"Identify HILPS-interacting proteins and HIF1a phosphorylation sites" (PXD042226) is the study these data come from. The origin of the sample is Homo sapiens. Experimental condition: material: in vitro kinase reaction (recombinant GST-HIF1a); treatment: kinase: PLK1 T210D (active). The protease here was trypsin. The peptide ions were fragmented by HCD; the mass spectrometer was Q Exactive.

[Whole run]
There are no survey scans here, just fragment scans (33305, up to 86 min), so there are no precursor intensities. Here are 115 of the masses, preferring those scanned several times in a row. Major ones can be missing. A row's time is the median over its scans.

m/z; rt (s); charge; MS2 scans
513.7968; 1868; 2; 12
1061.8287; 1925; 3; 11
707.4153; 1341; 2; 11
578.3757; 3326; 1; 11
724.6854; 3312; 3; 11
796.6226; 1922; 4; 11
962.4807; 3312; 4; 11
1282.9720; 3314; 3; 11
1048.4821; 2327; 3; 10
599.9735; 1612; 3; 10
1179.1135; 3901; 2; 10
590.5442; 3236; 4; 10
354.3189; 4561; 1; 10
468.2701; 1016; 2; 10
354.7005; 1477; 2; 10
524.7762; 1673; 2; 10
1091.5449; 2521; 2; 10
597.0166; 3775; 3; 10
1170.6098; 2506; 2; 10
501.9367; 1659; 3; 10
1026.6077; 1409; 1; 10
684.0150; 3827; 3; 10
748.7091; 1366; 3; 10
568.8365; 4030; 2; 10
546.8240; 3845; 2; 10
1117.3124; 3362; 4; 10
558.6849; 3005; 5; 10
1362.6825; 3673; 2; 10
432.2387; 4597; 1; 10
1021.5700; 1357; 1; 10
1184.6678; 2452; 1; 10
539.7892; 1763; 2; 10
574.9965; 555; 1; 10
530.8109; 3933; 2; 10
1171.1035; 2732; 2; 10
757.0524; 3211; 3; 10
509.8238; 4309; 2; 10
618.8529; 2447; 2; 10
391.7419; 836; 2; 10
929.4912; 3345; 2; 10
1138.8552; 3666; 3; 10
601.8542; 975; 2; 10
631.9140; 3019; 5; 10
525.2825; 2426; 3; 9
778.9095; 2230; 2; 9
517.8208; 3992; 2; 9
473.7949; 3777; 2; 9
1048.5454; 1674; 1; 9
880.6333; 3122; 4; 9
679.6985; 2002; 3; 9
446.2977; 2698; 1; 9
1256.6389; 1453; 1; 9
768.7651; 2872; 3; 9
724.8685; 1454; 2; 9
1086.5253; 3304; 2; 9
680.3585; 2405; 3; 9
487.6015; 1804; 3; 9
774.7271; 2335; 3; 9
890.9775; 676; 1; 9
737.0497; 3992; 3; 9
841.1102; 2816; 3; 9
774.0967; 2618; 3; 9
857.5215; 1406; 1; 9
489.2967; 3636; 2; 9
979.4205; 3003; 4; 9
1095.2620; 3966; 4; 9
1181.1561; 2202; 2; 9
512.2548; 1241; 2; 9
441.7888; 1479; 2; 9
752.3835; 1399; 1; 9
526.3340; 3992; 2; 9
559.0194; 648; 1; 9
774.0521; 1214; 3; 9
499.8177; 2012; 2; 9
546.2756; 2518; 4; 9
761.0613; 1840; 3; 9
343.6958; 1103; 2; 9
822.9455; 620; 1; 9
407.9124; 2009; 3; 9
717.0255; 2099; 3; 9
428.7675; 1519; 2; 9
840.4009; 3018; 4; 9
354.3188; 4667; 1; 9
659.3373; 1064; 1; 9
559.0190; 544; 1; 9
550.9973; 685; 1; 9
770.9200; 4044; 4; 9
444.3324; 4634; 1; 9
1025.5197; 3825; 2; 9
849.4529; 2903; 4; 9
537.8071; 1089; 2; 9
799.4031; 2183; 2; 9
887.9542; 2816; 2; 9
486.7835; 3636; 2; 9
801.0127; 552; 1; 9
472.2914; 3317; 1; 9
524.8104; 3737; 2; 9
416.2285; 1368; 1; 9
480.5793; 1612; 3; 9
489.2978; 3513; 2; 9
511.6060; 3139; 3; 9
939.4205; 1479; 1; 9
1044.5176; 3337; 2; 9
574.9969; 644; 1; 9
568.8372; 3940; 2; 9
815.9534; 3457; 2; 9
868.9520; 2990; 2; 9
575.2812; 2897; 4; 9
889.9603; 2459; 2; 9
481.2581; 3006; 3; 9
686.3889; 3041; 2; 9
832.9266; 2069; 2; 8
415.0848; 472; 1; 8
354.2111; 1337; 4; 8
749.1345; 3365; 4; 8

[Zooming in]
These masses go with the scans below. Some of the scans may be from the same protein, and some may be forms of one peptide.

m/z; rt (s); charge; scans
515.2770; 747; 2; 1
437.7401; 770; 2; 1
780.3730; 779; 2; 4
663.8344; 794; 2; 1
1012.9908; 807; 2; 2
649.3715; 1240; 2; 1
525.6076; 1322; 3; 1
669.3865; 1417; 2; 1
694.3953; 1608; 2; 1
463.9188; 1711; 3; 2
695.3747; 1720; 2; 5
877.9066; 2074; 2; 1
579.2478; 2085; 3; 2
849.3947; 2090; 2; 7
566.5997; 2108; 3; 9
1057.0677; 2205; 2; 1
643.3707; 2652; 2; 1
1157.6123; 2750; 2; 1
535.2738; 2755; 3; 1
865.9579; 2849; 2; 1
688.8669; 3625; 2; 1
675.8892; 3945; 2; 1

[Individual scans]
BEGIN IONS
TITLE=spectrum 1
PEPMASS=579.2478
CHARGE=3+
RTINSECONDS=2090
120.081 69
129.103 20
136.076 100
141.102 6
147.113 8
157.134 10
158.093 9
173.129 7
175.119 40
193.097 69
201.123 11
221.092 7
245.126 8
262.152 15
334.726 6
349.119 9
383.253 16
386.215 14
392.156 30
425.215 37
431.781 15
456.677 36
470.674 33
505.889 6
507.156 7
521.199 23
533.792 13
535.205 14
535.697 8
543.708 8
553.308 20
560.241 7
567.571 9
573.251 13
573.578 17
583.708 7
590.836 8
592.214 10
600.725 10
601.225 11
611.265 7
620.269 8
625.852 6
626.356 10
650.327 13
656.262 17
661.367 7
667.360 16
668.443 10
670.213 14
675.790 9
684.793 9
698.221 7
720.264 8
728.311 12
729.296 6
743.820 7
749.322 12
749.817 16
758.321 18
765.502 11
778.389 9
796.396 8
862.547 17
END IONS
Best match: GYFEYIEENKYSR with a calcium ion in place of two protons (+37.947 Da) (unlocalised)
Conf.: 90%
Other contenders: none
Fragment ions: imm(F) (120.08), imm(Y) (136.08), y1-17 (158.09), y1 (175.12), a2 (193.10), b2 (221.09), y2-17 (245.13), y2 (262.15), y3 (425.22), y11^3 (505.89), y4 (553.31), y12^3 (560.24), parent-18^3 (573.25), parent-17^3 (573.58), y9-18^2 (611.27), y9^2 (620.27), y5-17 (650.33), b10^2 (656.26), y5 (667.36), y10-18^2 (675.79), y10^2 (684.79), y11-18^2 (749.32), y11-17^2 (749.82), y11^2 (758.32), y6-18 (778.39), y6 (796.40)

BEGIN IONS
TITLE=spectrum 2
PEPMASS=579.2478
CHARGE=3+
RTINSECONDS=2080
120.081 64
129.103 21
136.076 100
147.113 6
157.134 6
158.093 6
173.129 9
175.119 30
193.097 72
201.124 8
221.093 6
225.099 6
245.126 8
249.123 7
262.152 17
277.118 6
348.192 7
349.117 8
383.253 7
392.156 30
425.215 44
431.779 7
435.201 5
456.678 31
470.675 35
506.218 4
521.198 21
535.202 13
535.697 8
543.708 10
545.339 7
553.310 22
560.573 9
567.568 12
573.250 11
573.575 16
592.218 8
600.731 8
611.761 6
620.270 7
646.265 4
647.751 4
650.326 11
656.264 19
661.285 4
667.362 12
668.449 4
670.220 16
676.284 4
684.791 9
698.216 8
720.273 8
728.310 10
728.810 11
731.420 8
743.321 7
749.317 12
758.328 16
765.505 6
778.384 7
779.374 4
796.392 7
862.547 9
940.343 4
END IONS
Same precursor as scan 1 and at about the same time. A modification may sit on another residue here, which would move the fragments between the two sites. Shared peaks include that scan's b10^2, y1, y2, y3, y4, y6, y10^2 and y11^2.
Best match: GYFEYIEENKYSR and a calcium ion in place of two protons (+37.947 Da), position not fixed by the fragments
Conf.: 90%
Other contenders: none
Fragment ions: imm(F) (120.08), imm(Y) (136.08), y1-17 (158.09), y1 (175.12), a2 (193.10), b2 (221.09), y2-17 (245.13), y2 (262.15), y3 (425.22), y4 (553.31), parent-18^3 (573.25), parent-17^3 (573.58), b10-17^2 (647.75), y5-17 (650.33), b10^2 (656.26), a5 (670.22), y10-17^2 (676.28), y10^2 (684.79), b5 (698.22), y11-18^2 (749.32), y11^2 (758.33), y6-18 (778.38), y6-17 (779.37), y6 (796.39), b7 (940.34)

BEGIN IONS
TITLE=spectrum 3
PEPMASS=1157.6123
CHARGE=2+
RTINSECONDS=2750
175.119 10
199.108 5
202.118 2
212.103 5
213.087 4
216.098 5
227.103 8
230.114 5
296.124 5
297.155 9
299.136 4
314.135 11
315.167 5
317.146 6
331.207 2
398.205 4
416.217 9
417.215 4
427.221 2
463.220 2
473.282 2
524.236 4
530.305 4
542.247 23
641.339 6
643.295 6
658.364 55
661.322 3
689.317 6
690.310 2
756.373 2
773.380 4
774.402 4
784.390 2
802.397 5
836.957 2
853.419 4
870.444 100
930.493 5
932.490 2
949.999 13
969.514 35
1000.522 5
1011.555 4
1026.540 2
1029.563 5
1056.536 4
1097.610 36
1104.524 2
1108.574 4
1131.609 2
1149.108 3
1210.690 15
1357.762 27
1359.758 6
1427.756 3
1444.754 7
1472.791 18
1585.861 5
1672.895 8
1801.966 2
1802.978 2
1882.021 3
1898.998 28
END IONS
Best match: VSQTPESLDFLKVPDQGAAGVR
Conf.: 99%
Other contenders: none
Fragment ions: y1 (175.12), int(TP) (199.11), int(QT-28) (202.12), int(QT-18) (212.10), int(PD) (213.09), int(SQ) (216.10), int(PE) (227.10), int(QT) (230.11), int(PES-18) (296.12), b3-18 (297.16), int(SQT-18) (299.14), int(PES) (314.14), b3 (315.17), int(SQT) (317.15), y3 (331.21), b4-18 (398.21), b4 (416.22), int(PESL) (427.22), int(SLDF) (463.22), y5 (473.28), y6 (530.31), int(PESLD) (542.25), y7-17 (641.34), y7 (658.36), int(PESLDF) (689.32), y8-17 (756.37), y8 (773.38), y16^2 (836.96), y9-17 (853.42), y9 (870.44), y18^2 (950.00), y10 (969.51), y19^2 (1000.52), y11 (1097.61), b10 (1104.52), parent-17^2 (1149.11), y12 (1210.69), y13 (1357.76), b13-17 (1427.76), b13 (1444.75), y14 (1472.79), y15 (1585.86), y16 (1672.90), y17 (1801.97), y17 isotope (1802.98), y18 (1899.00)

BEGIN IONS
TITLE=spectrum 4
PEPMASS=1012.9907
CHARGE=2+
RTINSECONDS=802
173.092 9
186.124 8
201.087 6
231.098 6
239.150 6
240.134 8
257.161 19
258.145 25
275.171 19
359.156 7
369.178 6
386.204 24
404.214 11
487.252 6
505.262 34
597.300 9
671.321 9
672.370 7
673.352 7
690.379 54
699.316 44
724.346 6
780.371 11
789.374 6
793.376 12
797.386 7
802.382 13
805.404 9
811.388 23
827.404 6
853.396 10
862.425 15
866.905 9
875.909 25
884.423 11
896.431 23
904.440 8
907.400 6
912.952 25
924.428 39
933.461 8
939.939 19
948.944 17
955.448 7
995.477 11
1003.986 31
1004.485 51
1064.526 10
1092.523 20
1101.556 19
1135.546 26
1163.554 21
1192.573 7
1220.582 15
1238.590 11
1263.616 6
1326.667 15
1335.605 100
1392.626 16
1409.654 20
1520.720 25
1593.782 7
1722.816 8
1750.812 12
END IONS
Best match: AEGGGGGGRPGAPAAGDGKTEQK
Conf.: 99%
Other contenders: none
Fragment ions: a2 (173.09), int(GK) (186.12), b2 (201.09), int(TE) (231.10), int(APA) (240.13), y2-18 (257.16), y2-17 (258.15), y2 (275.17), int(TEQ) (359.16), y3-18 (386.20), y3 (404.21), y4-18 (487.25), y4 (505.26), a9 (671.32), y6-18 (672.37), y6-17 (673.35), y6 (690.38), b9 (699.32), b20-18^2 (802.38), y7 (805.40), b20^2 (811.39), b11 (853.40), y8 (862.43), b21-18^2 (866.91), b21^2 (875.91), a12 (896.43), y21-17^2 (904.44), b12-17 (907.40), y21^2 (912.95), b12 (924.43), y9 (933.46), b22^2 (939.94), parent-18^2 (1003.99), parent-18^2 isotope (1004.49), a14 (1064.53), b14 (1092.52), y11 (1101.56), b15 (1163.55), b16 (1220.58), y14 (1326.67), b17 (1335.61), b18 (1392.63), b19 (1520.72), a21 (1722.82), b21 (1750.81)

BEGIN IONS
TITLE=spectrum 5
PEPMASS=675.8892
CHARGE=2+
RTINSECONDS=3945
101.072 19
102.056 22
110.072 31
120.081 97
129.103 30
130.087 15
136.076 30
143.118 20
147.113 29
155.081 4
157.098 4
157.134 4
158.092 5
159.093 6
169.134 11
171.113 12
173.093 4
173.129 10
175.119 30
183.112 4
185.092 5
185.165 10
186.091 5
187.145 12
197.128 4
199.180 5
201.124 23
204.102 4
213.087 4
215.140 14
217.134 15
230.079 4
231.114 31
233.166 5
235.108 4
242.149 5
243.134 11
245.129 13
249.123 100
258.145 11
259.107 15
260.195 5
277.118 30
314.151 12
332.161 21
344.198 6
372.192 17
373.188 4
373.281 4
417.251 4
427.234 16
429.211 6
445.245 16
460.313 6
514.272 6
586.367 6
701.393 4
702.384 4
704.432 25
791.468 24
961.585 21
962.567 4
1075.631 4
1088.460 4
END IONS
Best match: EFLGLSPFSLIK
Conf.: 99%
Other contenders: none
Fragment ions: a1 (102.06), imm(F) (120.08), y1-18 (129.10), y1-17 (130.09), int(LG-28) (143.12), y1 (147.11), int(SP-28) (157.10), int(LG) (171.11), int(LS-28) (173.13), int(LS-18) (183.11), int(SP) (185.09), int(LS) (201.12), int(PF-28) (217.13), int(FS) (235.11), int(PF) (245.13), a2 (249.12), int(GLS) (258.15), b2-18 (259.11), y2 (260.20), b2 (277.12), int(SPF-18) (314.15), int(SPF) (332.16), b3-18 (372.19), y3 (373.28), b4-18 (429.21), int(LSPF) (445.25), y4 (460.31), y6 (704.43), y7 (791.47), y9 (961.59)

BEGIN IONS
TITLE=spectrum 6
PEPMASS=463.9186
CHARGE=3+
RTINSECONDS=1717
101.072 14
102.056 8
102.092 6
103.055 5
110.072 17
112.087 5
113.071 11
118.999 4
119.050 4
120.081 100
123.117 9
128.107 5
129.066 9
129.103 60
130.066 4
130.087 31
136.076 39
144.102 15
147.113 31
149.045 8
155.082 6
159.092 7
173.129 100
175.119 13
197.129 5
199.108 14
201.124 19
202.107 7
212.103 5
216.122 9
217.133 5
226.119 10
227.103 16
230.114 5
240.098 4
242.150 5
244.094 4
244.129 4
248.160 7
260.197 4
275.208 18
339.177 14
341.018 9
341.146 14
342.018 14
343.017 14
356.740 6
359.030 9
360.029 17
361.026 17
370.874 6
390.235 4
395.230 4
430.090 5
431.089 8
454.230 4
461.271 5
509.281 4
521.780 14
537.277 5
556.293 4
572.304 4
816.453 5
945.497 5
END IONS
Best match: SLFPENLQADKK
Conf.: 99%
Other contenders: none
Fragment ions: imm(Q) (101.07), imm(E) (102.06), imm(F) (120.08), y1-18 (129.10), y1-17 (130.09), y1 (147.11), a2 (173.13), int(PE-28) (199.11), b2 (201.12), int(PE) (227.10), int(LQ) (242.15), int(EN) (244.09), int(DK) (244.13), y2 (275.21), int(PEN) (341.15), y3 (390.24), int(PENL) (454.23), y4 (461.27), y9^2 (521.78), y5-17 (572.30), y7 (816.45), y8 (945.50)

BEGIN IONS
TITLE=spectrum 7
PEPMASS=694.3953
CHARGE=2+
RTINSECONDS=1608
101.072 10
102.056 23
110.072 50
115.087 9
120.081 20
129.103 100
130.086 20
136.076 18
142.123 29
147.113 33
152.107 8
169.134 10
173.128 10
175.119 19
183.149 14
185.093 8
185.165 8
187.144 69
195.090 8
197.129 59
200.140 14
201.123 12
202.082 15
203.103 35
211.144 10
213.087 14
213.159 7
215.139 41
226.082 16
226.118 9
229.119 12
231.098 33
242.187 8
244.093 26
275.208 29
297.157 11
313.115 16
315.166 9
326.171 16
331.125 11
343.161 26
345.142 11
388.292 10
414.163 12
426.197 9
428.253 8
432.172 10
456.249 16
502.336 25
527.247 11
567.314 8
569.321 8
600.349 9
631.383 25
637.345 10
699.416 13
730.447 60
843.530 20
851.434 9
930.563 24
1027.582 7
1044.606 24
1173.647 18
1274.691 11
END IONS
Best match: ITENSIVENLKK
Conf.: 99%
Other contenders: none
Fragment ions: imm(E) (102.06), y1-18 (129.10), y1-17 (130.09), y1 (147.11), int(SI-28) (173.13), int(IV-28) (185.17), a2 (187.14), b2-18 (197.13), int(SI) (201.12), int(NS) (202.08), int(TE-28) (203.10), int(TE-18) (213.09), int(IV) (213.16), b2 (215.14), int(EN-18) (226.08), int(VE) (229.12), int(TE) (231.10), int(LK) (242.19), int(EN) (244.09), y2 (275.21), int(NSI-18) (297.16), int(ENS-18) (313.12), int(NSI) (315.17), b3-18 (326.17), int(ENS) (331.13), int(VEN) (343.16), int(TEN) (345.14), y3 (388.29), int(TENS) (432.17), int(IVEN) (456.25), y4 (502.34), b5-18 (527.25), y5 (631.38), y6 (730.45), y7 (843.53), y8 (930.56), y9-17 (1027.58), y9 (1044.61), y10 (1173.65), y11 (1274.69)

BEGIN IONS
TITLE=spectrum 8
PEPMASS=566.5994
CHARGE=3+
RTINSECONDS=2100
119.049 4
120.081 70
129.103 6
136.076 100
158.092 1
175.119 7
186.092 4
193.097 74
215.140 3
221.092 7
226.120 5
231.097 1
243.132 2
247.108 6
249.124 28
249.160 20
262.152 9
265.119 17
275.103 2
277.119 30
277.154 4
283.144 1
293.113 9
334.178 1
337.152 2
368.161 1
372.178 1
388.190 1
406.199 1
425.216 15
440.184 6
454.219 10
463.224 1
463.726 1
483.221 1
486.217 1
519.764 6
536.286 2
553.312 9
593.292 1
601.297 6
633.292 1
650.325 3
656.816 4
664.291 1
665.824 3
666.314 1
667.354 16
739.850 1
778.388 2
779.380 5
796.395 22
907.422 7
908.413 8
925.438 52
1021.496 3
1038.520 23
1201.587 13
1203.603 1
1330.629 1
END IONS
Compared with scan 1, the neutral mass is about 37.95 Da lighter. The peaks in common include scan 1's b2, y1, y2, y3, y4, y5 and y6. Shifted by that mass, divided by the ion's charge: scan 1's y9^2 to 601.30, y10^2 to 665.82.
Best match: GYFEYIEENKYSR
Conf.: 99%
Other contenders: none
Fragment ions: imm(F) (120.08), imm(Y) (136.08), y1-17 (158.09), y1 (175.12), a2 (193.10), int(IE-28) (215.14), b2 (221.09), int(IE) (243.13), int(FE-28) (249.12), int(YI-28) (249.16), y2 (262.15), int(EY-28) (265.12), int(EY-18) (275.10), int(FE) (277.12), int(YI) (277.15), int(EY) (293.11), y5^2 (334.18), b3 (368.16), int(IEE) (372.18), int(EYI-18) (388.19), int(EYI) (406.20), y3 (425.22), int(YFE) (440.18), y7-18^2 (454.22), y7^2 (463.22), y7^2 isotope (463.73), int(IEEN) (486.22), y8^2 (519.76), y4-17 (536.29), y4 (553.31), y9^2 (601.30), y5-17 (650.33), y10-18^2 (656.82), y10^2 (665.82), y5 (667.35), y6-18 (778.39), y6 (796.40), y7-18 (907.42), y7-17 (908.41), y7 (925.44), y8-17 (1021.50), y8 (1038.52), y9 (1201.59), y10 (1330.63)

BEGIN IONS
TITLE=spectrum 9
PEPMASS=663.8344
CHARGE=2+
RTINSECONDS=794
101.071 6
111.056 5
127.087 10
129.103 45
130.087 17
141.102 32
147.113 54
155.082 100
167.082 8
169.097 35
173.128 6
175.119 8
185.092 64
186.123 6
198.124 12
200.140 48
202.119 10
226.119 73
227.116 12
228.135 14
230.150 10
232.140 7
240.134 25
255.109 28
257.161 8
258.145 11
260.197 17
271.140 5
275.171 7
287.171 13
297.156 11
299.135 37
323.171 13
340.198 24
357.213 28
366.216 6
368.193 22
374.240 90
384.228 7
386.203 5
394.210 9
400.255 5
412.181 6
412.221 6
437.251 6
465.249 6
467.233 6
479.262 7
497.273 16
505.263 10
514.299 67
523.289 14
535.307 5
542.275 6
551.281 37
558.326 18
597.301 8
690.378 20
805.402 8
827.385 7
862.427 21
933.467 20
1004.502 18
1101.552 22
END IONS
Relative to scan 4, the neutral mass is about 698.31 Da lighter. Recurring here: scan 4's y2, y4, y6, y7, y8, y9 and y11. Moved by the same mass: that scan's b11 to 155.08 (b2 here), b12 to 226.12 (b3 here), b14 to 394.21 (b5 here), b15 to 465.25 (b6 here).
Best match: PGAPAAGDGKTEQK
Conf.: 99%
Other contenders: none
Fragment ions: imm(Q) (101.07), a2 (127.09), y1-18 (129.10), y1-17 (130.09), y1 (147.11), b2 (155.08), a3 (198.12), b3 (226.12), int(APA) (240.13), y2-18 (257.16), y2-17 (258.15), y2 (275.17), int(GKT) (287.17), int(GAPA) (297.16), b4 (323.17), a5 (366.22), y3-18 (386.20), b5 (394.21), int(PAAGD) (412.18), a6 (437.25), b6 (465.25), y9^2 (467.23), y4 (505.26), y11-18^2 (542.28), y11^2 (551.28), y6 (690.38), y7 (805.40), y8 (862.43), y9 (933.47), y10 (1004.50), y11 (1101.55)

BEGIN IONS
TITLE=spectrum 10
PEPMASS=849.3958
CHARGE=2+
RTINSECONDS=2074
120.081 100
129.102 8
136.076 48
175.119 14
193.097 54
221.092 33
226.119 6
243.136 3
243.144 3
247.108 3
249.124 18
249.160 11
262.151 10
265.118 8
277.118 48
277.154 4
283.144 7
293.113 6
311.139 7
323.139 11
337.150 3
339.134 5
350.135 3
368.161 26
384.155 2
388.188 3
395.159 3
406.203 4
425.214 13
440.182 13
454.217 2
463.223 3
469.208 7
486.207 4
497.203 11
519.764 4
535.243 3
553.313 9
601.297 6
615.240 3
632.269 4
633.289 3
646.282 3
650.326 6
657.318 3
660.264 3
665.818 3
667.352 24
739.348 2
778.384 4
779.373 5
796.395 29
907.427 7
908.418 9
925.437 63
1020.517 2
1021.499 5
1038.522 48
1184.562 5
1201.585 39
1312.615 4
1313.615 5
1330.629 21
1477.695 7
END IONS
The same neutral mass as scan 8, in a different charge state and at about the same time. Recurring here: scan 8's y7, y7^2, y8, y8^2, y9, y9^2, y10 and y10^2.
Best match: GYFEYIEENKYSR
Conf.: 99%
Other contenders: none
Fragment ions: imm(F) (120.08), imm(Y) (136.08), y1 (175.12), a2 (193.10), b2 (221.09), int(IE) (243.14), int(NK) (243.14), int(FE-28) (249.12), int(YI-28) (249.16), y2 (262.15), int(EY-28) (265.12), int(FE) (277.12), int(YI) (277.15), int(YF-28) (283.14), int(EY) (293.11), int(YF) (311.14), b3 (368.16), y3 (425.21), int(YFE) (440.18), y7-18^2 (454.22), y7^2 (463.22), a4 (469.21), b4 (497.20), y8^2 (519.76), int(EYIE) (535.24), y4 (553.31), y9^2 (601.30), a5 (632.27), y5-17 (650.33), b5 (660.26), y10^2 (665.82), y5 (667.35), y11^2 (739.35), y6-18 (778.38), y6-17 (779.37), y6 (796.40), y7-18 (907.43), y7-17 (908.42), y7 (925.44), y8-18 (1020.52), y8-17 (1021.50), y8 (1038.52), y9-17 (1184.56), y9 (1201.59), y10-18 (1312.62), y10-18 isotope (1313.62), y10 (1330.63), y11 (1477.70)

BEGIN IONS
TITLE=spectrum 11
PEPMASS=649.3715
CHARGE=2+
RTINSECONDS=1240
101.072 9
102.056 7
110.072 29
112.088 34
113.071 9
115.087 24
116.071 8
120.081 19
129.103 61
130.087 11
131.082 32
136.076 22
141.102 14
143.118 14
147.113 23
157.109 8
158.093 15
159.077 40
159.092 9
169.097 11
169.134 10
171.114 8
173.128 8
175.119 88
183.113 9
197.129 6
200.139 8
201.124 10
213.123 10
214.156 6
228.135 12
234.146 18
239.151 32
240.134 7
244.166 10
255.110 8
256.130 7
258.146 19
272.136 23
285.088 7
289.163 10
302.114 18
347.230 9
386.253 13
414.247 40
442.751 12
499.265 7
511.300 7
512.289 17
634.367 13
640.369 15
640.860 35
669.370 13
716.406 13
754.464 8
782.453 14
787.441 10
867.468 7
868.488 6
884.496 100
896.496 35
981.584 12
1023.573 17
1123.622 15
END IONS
Best match: SAVRPASLNLNR
Conf.: 99%
Other contenders: none
Fragment ions: imm(R-17) (112.09), a2 (131.08), int(PA-28) (141.10), int(AV-28) (143.12), y1-18 (157.11), y1-17 (158.09), b2 (159.08), int(PA) (169.10), int(AV) (171.11), int(SL-28) (173.13), y1 (175.12), int(SL-18) (183.11), int(LN-28) (200.14), int(SL) (201.12), int(LN) (228.14), b3-18 (240.13), int(PAS) (256.13), b3 (258.15), y2-17 (272.14), y2 (289.16), a4 (386.25), b4 (414.25), y8^2 (442.75), y4-17 (499.27), b5 (511.30), y9-17^2 (512.29), parent-18^2 (640.37), parent-17^2 (640.86), b7 (669.37), y6 (716.41), b8 (782.45), y7 (787.44), y8-17 (867.47), y8 (884.50), b9 (896.50), y9-17 (1023.57), b11 (1123.62)

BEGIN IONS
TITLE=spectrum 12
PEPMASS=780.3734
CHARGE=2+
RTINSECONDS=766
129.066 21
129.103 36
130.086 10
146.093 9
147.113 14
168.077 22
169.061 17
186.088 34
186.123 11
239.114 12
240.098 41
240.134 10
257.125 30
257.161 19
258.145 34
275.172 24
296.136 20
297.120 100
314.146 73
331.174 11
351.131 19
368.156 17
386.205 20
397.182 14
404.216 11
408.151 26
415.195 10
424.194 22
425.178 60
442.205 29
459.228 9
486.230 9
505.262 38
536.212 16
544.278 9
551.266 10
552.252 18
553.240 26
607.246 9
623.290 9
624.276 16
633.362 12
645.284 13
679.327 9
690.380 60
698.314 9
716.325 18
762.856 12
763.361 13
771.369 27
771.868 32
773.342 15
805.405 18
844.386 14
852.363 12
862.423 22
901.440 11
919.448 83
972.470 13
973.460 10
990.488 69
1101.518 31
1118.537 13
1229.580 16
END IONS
Best match: QGQQQAGGDGKTEQK
Conf.: 99%
Other contenders: none
Fragment ions: int(AG) (129.07), y1-18 (129.10), y1-17 (130.09), y1 (147.11), b2-18 (168.08), b2-17 (169.06), b2 (186.09), int(GK) (186.12), int(QQ) (257.13), y2-18 (257.16), y2-17 (258.15), y2 (275.17), b3-18 (296.14), b3-17 (297.12), b3 (314.15), y3-18 (386.21), y3 (404.22), b4-18 (424.19), b4-17 (425.18), b4 (442.21), y4 (505.26), y11-17^2 (551.27), b5-18 (552.25), b5-17 (553.24), b6-18 (623.29), b6-17 (624.28), y5 (633.36), y13-17^2 (679.33), y6 (690.38), parent-18^2 (771.37), parent-17^2 (771.87), y7 (805.41), b9-18 (852.36), y8 (862.42), y9-18 (901.44), y9 (919.45), y10-18 (972.47), y10-17 (973.46), y10 (990.49), y11-17 (1101.52), y11 (1118.54), y12-17 (1229.58)

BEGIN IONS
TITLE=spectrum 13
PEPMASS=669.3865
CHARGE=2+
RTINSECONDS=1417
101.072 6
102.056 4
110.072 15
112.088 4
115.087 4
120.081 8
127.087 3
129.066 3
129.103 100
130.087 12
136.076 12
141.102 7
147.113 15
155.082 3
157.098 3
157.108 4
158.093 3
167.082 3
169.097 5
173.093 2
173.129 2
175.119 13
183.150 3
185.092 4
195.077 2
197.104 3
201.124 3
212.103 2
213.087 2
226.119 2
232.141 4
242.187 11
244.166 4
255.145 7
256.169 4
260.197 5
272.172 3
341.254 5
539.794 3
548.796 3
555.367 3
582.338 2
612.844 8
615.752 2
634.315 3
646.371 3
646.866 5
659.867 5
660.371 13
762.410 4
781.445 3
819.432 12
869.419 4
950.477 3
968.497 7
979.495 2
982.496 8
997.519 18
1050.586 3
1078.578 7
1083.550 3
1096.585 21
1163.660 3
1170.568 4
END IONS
Best match: LKVSELKEELK with a sodium ion in place of a proton (+21.982 Da) (unlocalised)
Conf.: 90%
Other contenders: none
Fragment ions: imm(E) (102.06), y1-18 (129.10), y1-17 (130.09), y1 (147.11), b2 (242.19), y2 (260.20), b3 (341.25), b9^2 (539.79), y9^2 (548.80), y10^2 (612.84), y6 (781.45), y8 (997.52), a9 (1050.59), b9 (1078.58), y9 (1096.59)

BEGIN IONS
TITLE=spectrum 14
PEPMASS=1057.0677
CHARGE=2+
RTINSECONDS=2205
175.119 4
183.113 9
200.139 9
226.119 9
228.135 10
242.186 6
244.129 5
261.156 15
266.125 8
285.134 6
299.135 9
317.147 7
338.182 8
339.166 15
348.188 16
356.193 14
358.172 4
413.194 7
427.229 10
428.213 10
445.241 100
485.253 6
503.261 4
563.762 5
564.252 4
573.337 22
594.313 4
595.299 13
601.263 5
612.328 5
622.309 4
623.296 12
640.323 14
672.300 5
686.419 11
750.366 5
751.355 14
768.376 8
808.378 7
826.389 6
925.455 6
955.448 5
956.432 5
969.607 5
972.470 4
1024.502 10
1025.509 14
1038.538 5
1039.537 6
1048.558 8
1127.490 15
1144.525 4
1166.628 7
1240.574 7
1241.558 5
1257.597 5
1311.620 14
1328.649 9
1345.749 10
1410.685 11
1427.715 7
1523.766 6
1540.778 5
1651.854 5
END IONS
Best match: QVQFHQGFGDLAVLKPSNK
Conf.: 99%
Other contenders: none
Fragment ions: a2 (200.14), b2 (228.14), int(LK) (242.19), y2-17 (244.13), y2 (261.16), int(HQ) (266.13), int(FH) (285.13), int(PSN) (299.14), b3-18 (338.18), b3-17 (339.17), y3 (348.19), b3 (356.19), int(QFH) (413.19), y4-18 (427.23), y4-17 (428.21), y4 (445.24), b4-18 (485.25), b4 (503.26), b10-18^2 (563.76), b10-17^2 (564.25), y5 (573.34), a5 (612.33), b5-18 (622.31), b5-17 (623.30), b5 (640.32), y6 (686.42), b6-18 (750.37), b6-17 (751.36), b6 (768.38), b7-17 (808.38), b8-17 (955.45), y9 (969.61), b8 (972.47), parent-17^2 (1048.56), b10-17 (1127.49), b10 (1144.53), b11-17 (1240.57), b11 (1257.60), b12-17 (1311.62), b12 (1328.65), y13 (1345.75), b13-17 (1410.69), b13 (1427.72), b14-17 (1523.77), b14 (1540.78), b15-17 (1651.85)

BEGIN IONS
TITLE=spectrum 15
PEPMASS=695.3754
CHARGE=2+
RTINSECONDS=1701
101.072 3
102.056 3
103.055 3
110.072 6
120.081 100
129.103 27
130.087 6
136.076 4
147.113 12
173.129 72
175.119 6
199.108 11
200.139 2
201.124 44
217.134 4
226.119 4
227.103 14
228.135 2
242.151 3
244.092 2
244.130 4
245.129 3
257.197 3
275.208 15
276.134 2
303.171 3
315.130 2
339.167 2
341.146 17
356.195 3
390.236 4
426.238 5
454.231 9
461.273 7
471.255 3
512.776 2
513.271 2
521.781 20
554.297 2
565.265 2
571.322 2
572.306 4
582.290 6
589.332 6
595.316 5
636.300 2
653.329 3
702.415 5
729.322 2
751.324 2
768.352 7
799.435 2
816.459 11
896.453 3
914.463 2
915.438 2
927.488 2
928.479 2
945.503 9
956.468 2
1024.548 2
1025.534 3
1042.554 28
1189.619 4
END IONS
The same neutral mass as scan 6, at another charge and at about the same time. Shared peaks include that scan's b2, y1, y2, y3, y4, y7, y8 and y9^2.
Best match: SLFPENLQADKK
Conf.: 99%
Other contenders: none
Fragment ions: imm(Q) (101.07), imm(E) (102.06), imm(F) (120.08), y1-18 (129.10), y1-17 (130.09), y1 (147.11), a2 (173.13), int(PE-28) (199.11), int(NL-28) (200.14), b2 (201.12), int(FP-28) (217.13), int(PE) (227.10), int(NL) (228.14), int(LQ) (242.15), int(EN) (244.09), int(DK) (244.13), int(FP) (245.13), y2-18 (257.20), y2 (275.21), int(QAD) (315.13), int(PEN) (341.15), int(NLQ) (356.20), y3 (390.24), int(PENL) (454.23), y4 (461.27), y9-18^2 (512.78), y9-17^2 (513.27), y9^2 (521.78), y5-18 (571.32), y5-17 (572.31), int(PENLQ) (582.29), y5 (589.33), y10^2 (595.32), int(PENLQA) (653.33), y6 (702.42), y7-17 (799.44), y7 (816.46), y8-18 (927.49), y8-17 (928.48), y8 (945.50), y9-18 (1024.55), y9-17 (1025.53), y9 (1042.55), y10 (1189.62)

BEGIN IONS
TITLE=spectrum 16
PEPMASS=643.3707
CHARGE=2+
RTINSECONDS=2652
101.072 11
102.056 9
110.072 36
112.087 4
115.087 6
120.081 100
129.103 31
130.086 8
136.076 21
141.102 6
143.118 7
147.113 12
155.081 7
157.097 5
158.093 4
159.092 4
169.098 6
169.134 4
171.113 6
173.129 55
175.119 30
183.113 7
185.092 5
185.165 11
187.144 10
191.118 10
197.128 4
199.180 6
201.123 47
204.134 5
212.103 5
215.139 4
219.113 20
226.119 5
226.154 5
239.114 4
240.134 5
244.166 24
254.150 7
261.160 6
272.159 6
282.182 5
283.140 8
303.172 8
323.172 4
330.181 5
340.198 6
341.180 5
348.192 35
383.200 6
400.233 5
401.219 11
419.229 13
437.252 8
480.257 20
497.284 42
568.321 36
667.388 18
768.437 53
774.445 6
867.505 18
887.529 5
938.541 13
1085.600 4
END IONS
Best match: SLFAVTVAPPGAR
Conf.: 99%
Other contenders: none
Fragment ions: imm(R-17) (112.09), imm(F) (120.08), int(AP-28) (141.10), int(AV-28) (143.12), int(PG) (155.08), y1-17 (158.09), int(AP) (169.10), int(AV) (171.11), a2 (173.13), y1 (175.12), b2-18 (183.11), int(FA-28) (191.12), b2 (201.12), int(FA) (219.11), int(PGA) (226.12), int(AVT-18) (254.15), int(LF) (261.16), int(AVT) (272.16), int(APPG) (323.17), b3-18 (330.18), b3 (348.19), y4-17 (383.20), y4 (400.23), b4-18 (401.22), b4 (419.23), y5-17 (480.26), y5 (497.28), y6 (568.32), y7 (667.39), y8 (768.44), y9 (867.51), y10 (938.54)

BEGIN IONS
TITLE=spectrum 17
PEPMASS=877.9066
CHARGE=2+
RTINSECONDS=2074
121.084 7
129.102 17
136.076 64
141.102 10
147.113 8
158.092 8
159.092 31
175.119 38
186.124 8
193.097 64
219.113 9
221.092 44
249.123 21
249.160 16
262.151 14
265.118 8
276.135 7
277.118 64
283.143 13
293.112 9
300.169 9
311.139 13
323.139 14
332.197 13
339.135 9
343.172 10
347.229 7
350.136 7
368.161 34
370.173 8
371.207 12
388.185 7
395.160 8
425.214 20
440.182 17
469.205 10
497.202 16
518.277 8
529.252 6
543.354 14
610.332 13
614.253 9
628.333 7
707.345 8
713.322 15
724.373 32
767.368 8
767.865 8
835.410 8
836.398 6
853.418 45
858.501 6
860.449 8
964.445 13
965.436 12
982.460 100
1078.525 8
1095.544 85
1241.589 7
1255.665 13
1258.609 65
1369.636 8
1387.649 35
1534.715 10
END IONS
Against scan 10, this peptide measures about 57.02 Da heavier. Shared peaks include scan 10's b2, b3, b4, y1, y2 and y3. Shifted by that mass: that scan's y4 to 610.33, y5 to 724.37, y6 to 853.42, y7 to 982.46, y8 to 1095.54.
Best match: GYFEYIEENK(cam)YSR
Conf.: 90%
Other contenders: none
Fragment ions: imm(Y) (136.08), y1-17 (158.09), y1 (175.12), a2 (193.10), b2 (221.09), int(FE-28) (249.12), y2 (262.15), int(EY-28) (265.12), int(FE) (277.12), int(YF-28) (283.14), int(EY) (293.11), int(NK(cam)) (300.17), int(YF) (311.14), b3 (368.16), y3 (425.21), int(YFE) (440.18), b4 (497.20), y4 (610.33), y5-17 (707.35), y5 (724.37), y11^2 (767.87), y6-18 (835.41), y6-17 (836.40), y6 (853.42), y7-18 (964.45), y7-17 (965.44), y7 (982.46), y8-17 (1078.53), y8 (1095.54), y9-17 (1241.59), y9 (1258.61), y10-18 (1369.64), y10 (1387.65), y11 (1534.72)

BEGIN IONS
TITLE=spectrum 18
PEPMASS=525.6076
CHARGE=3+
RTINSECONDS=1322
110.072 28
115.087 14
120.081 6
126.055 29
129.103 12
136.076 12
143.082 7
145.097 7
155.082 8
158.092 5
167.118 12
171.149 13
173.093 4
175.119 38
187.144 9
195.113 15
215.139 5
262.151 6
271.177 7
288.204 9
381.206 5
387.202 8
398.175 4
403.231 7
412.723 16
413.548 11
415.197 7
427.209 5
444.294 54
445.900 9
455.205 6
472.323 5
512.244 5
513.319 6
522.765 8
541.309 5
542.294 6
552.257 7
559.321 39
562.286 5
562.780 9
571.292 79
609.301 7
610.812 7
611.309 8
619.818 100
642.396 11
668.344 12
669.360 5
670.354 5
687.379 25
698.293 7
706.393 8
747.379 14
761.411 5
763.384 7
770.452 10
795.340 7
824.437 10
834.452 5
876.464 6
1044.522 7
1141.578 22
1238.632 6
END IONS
Best match: AAPPPPGYHQN(deam)GVIR
Conf.: 99%
Other contenders: none
Fragment ions: imm(H) (110.07), a2 (115.09), imm(Y) (136.08), b2 (143.08), int(PG) (155.08), y1-17 (158.09), int(PP-28) (167.12), y1 (175.12), int(PP) (195.11), y2-17 (271.18), y2 (288.20), y7^2 (412.72), int(PPGY) (415.20), y4 (444.29), y12^3 (445.90), int(PGYH) (455.21), y9^2 (522.77), y5-17 (542.29), int(PPGYH) (552.26), y5 (559.32), y10-17^2 (562.78), y10^2 (571.29), int(PPPPGY) (609.30), y11-17^2 (611.31), y11^2 (619.82), y12^2 (668.34), y6-17 (670.35), y6 (687.38), int(PGYHQN(deam)) (698.29), y7 (824.44), y9 (1044.52), y10 (1141.58), y11 (1238.63)

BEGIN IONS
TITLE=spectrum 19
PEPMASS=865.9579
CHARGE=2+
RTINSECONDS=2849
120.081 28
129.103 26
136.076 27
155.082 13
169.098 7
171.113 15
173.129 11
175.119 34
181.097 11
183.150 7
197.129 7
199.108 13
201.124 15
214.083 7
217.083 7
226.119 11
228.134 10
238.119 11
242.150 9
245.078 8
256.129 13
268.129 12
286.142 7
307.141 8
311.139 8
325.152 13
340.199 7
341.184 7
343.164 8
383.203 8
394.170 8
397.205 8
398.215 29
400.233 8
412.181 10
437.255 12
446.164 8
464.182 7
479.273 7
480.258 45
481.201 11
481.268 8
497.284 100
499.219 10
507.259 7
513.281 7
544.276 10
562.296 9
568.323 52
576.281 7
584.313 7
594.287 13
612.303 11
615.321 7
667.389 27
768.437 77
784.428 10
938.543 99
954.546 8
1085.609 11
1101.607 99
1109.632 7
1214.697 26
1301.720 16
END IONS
Best match: not identified

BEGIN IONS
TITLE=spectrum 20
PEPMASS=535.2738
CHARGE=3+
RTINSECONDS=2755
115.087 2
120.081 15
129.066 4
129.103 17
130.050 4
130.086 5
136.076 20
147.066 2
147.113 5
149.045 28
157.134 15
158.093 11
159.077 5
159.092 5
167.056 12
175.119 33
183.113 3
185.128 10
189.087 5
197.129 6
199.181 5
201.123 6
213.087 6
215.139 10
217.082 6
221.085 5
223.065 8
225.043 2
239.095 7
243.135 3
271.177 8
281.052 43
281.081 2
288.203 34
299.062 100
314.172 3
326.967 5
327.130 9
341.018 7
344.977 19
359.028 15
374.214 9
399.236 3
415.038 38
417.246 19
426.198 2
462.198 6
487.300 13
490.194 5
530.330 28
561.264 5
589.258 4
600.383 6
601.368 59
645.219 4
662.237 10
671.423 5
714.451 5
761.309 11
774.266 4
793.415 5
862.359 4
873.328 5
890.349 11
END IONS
Best match: VPDNYGDEIAIELR
Conf.: 99%
Other contenders: none
Fragment ions: imm(Y) (136.08), y1-17 (158.09), y1 (175.12), b2 (197.13), y2-17 (271.18), y2 (288.20), int(EIA) (314.17), int(PDN) (327.13), y3-18 (399.24), y3 (417.25), b4 (426.20), int(PDNY) (490.19), y4 (530.33), a5 (561.26), b5 (589.26), y5 (601.37), int(PDNYGD) (662.24), y6 (714.45), b7 (761.31), a8 (862.36), b8-17 (873.33), b8 (890.35)

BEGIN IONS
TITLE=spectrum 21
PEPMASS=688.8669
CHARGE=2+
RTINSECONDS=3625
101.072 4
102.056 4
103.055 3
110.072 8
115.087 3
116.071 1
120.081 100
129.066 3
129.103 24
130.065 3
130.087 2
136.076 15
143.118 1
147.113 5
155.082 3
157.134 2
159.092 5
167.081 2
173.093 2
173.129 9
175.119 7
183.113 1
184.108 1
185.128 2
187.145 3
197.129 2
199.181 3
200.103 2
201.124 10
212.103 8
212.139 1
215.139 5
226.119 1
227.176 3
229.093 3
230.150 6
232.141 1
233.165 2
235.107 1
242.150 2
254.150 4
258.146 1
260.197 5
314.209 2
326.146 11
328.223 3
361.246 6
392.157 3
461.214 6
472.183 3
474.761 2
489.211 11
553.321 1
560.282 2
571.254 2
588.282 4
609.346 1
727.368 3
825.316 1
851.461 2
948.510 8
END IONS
Best match: (pyro)-QGLFPNNYVTKI
Conf.: 90%
Other contenders: none
Fragment ions: imm(Q) (101.07), imm(F) (120.08), imm(Y) (136.08), int(VT-28) (173.13), int(VT-18) (183.11), int(PN-28) (184.11), int(VT) (201.12), int(PN) (212.10), int(TK-18) (212.14), int(NN) (229.09), int(TK) (230.15), a3 (254.15), y2 (260.20), int(PNN) (326.15), y3 (361.25), int(NNY) (392.16), y8^2 (474.76), int(PNNY) (489.21), int(PNNYV) (588.28), y7 (851.46), y8 (948.51)

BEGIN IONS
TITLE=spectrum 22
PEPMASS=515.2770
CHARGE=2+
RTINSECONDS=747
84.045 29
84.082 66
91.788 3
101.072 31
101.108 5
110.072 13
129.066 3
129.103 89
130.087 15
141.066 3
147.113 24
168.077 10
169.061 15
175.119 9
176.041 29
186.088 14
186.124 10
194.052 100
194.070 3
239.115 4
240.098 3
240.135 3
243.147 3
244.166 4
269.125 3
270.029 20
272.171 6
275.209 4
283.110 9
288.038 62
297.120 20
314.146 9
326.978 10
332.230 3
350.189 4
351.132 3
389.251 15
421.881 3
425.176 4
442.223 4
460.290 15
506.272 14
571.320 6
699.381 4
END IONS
Best match: QGQQQAGGKK
Conf.: 99%
Other contenders: none
Fragment ions: imm(Q-17) (84.05), imm(K-17) (84.08), a1 (101.07), imm(K) (101.11), y1-18 (129.10), y1-17 (130.09), y1 (147.11), b2-18 (168.08), b2-17 (169.06), b2 (186.09), int(GGK) (243.15), y2 (275.21), b3-17 (297.12), b3 (314.15), y3 (332.23), y7-17^2 (350.19), y4 (389.25), b4-17 (425.18), b9^2 (442.22), y5 (460.29), parent-18^2 (506.27), y6-17 (571.32), y7-17 (699.38)

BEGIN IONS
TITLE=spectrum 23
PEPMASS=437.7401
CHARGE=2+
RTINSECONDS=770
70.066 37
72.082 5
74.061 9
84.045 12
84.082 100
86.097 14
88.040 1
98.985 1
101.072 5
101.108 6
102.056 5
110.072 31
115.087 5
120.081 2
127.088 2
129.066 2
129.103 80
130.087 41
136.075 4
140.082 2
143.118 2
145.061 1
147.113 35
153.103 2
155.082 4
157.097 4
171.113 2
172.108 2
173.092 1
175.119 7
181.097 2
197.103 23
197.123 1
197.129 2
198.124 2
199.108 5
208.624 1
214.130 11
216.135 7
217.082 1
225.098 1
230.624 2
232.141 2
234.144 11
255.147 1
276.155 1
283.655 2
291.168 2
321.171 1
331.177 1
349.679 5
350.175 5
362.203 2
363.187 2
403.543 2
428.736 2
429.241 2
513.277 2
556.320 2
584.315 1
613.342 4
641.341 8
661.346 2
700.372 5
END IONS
Best match: GRPTTAGSK
Conf.: 98%
Other contenders: none
Fragment ions: imm(P) (70.07), imm(T) (74.06), imm(K-17) (84.08), imm(K) (101.11), y1-18 (129.10), y1-17 (130.09), y1 (147.11), y4-17^2 (173.09), b2-17 (197.10), b2 (214.13), y2-18 (216.14), y2 (234.14), b6-18^2 (283.66), y3 (291.17), b7^2 (321.17), y7^2 (331.18), y4 (362.20), parent-18^2 (428.74), b5 (513.28), a6 (556.32), b6 (584.32), a7 (613.34), b7 (641.34), y7 (661.35)

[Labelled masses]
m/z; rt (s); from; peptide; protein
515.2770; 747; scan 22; QGQQQAGGKK; HNRNPU
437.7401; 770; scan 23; GRPTTAGSK; MYO1E
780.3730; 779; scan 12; QGQQQAGGDGKTEQK; a variant or close relative of HNRNPU
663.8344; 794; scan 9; PGAPAAGDGKTEQK; HNRNPU
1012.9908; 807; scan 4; AEGGGGGGRPGAPAAGDGKTEQK; HNRNPU
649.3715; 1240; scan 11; SAVRPASLNLNR; DOCK7
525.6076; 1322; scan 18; AAPPPPGYHQN(deam)GVIR; MYO1E
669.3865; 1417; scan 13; LKVSELKEELK with a sodium ion in place of a proton (+21.982 Da); the site is not settled; HNRNPU
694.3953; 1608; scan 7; ITENSIVENLKK; MYO1E
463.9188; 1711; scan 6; SLFPENLQADKK; MYO1E
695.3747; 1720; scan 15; SLFPENLQADKK; MYO1E
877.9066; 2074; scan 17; GYFEYIEENK(cam)YSR; HNRNPU
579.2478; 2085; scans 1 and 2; GYFEYIEENKYSR with a calcium ion in place of two protons (+37.947 Da) (unlocalised); HNRNPU
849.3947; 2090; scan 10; GYFEYIEENKYSR; HNRNPU
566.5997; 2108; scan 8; GYFEYIEENKYSR; HNRNPU
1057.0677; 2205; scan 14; QVQFHQGFGDLAVLKPSNK; MYO1E
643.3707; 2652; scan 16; SLFAVTVAPPGAR; HNRNPU
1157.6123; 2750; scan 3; VSQTPESLDFLKVPDQGAAGVR; MYO1E
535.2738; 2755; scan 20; VPDNYGDEIAIELR; UPF1
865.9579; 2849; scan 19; unknown; -
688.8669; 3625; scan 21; (pyro)-QGLFPNNYVTKI; MYO1E
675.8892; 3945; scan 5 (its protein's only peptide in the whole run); EFLGLSPFSLIK; HAUS6 (rests on one peptide)

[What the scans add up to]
- Scans 1, 2, 4, 8, 9, 10, 12, 13, 16, 17 and 22: 7 peptides of Heterogeneous nuclear ribonucleoprotein U (HNRNPU, Q00839) or of its close relatives.
- Scans 3, 6, 7, 14, 15, 18, 21 and 23: 7 peptides of Unconventional myosin-Ie (MYO1E, Q12965). These scans cover residues 30-41, 544-564, 896-914, 954-968, 1008-1029 and 1097-1108 of its 1108 residues.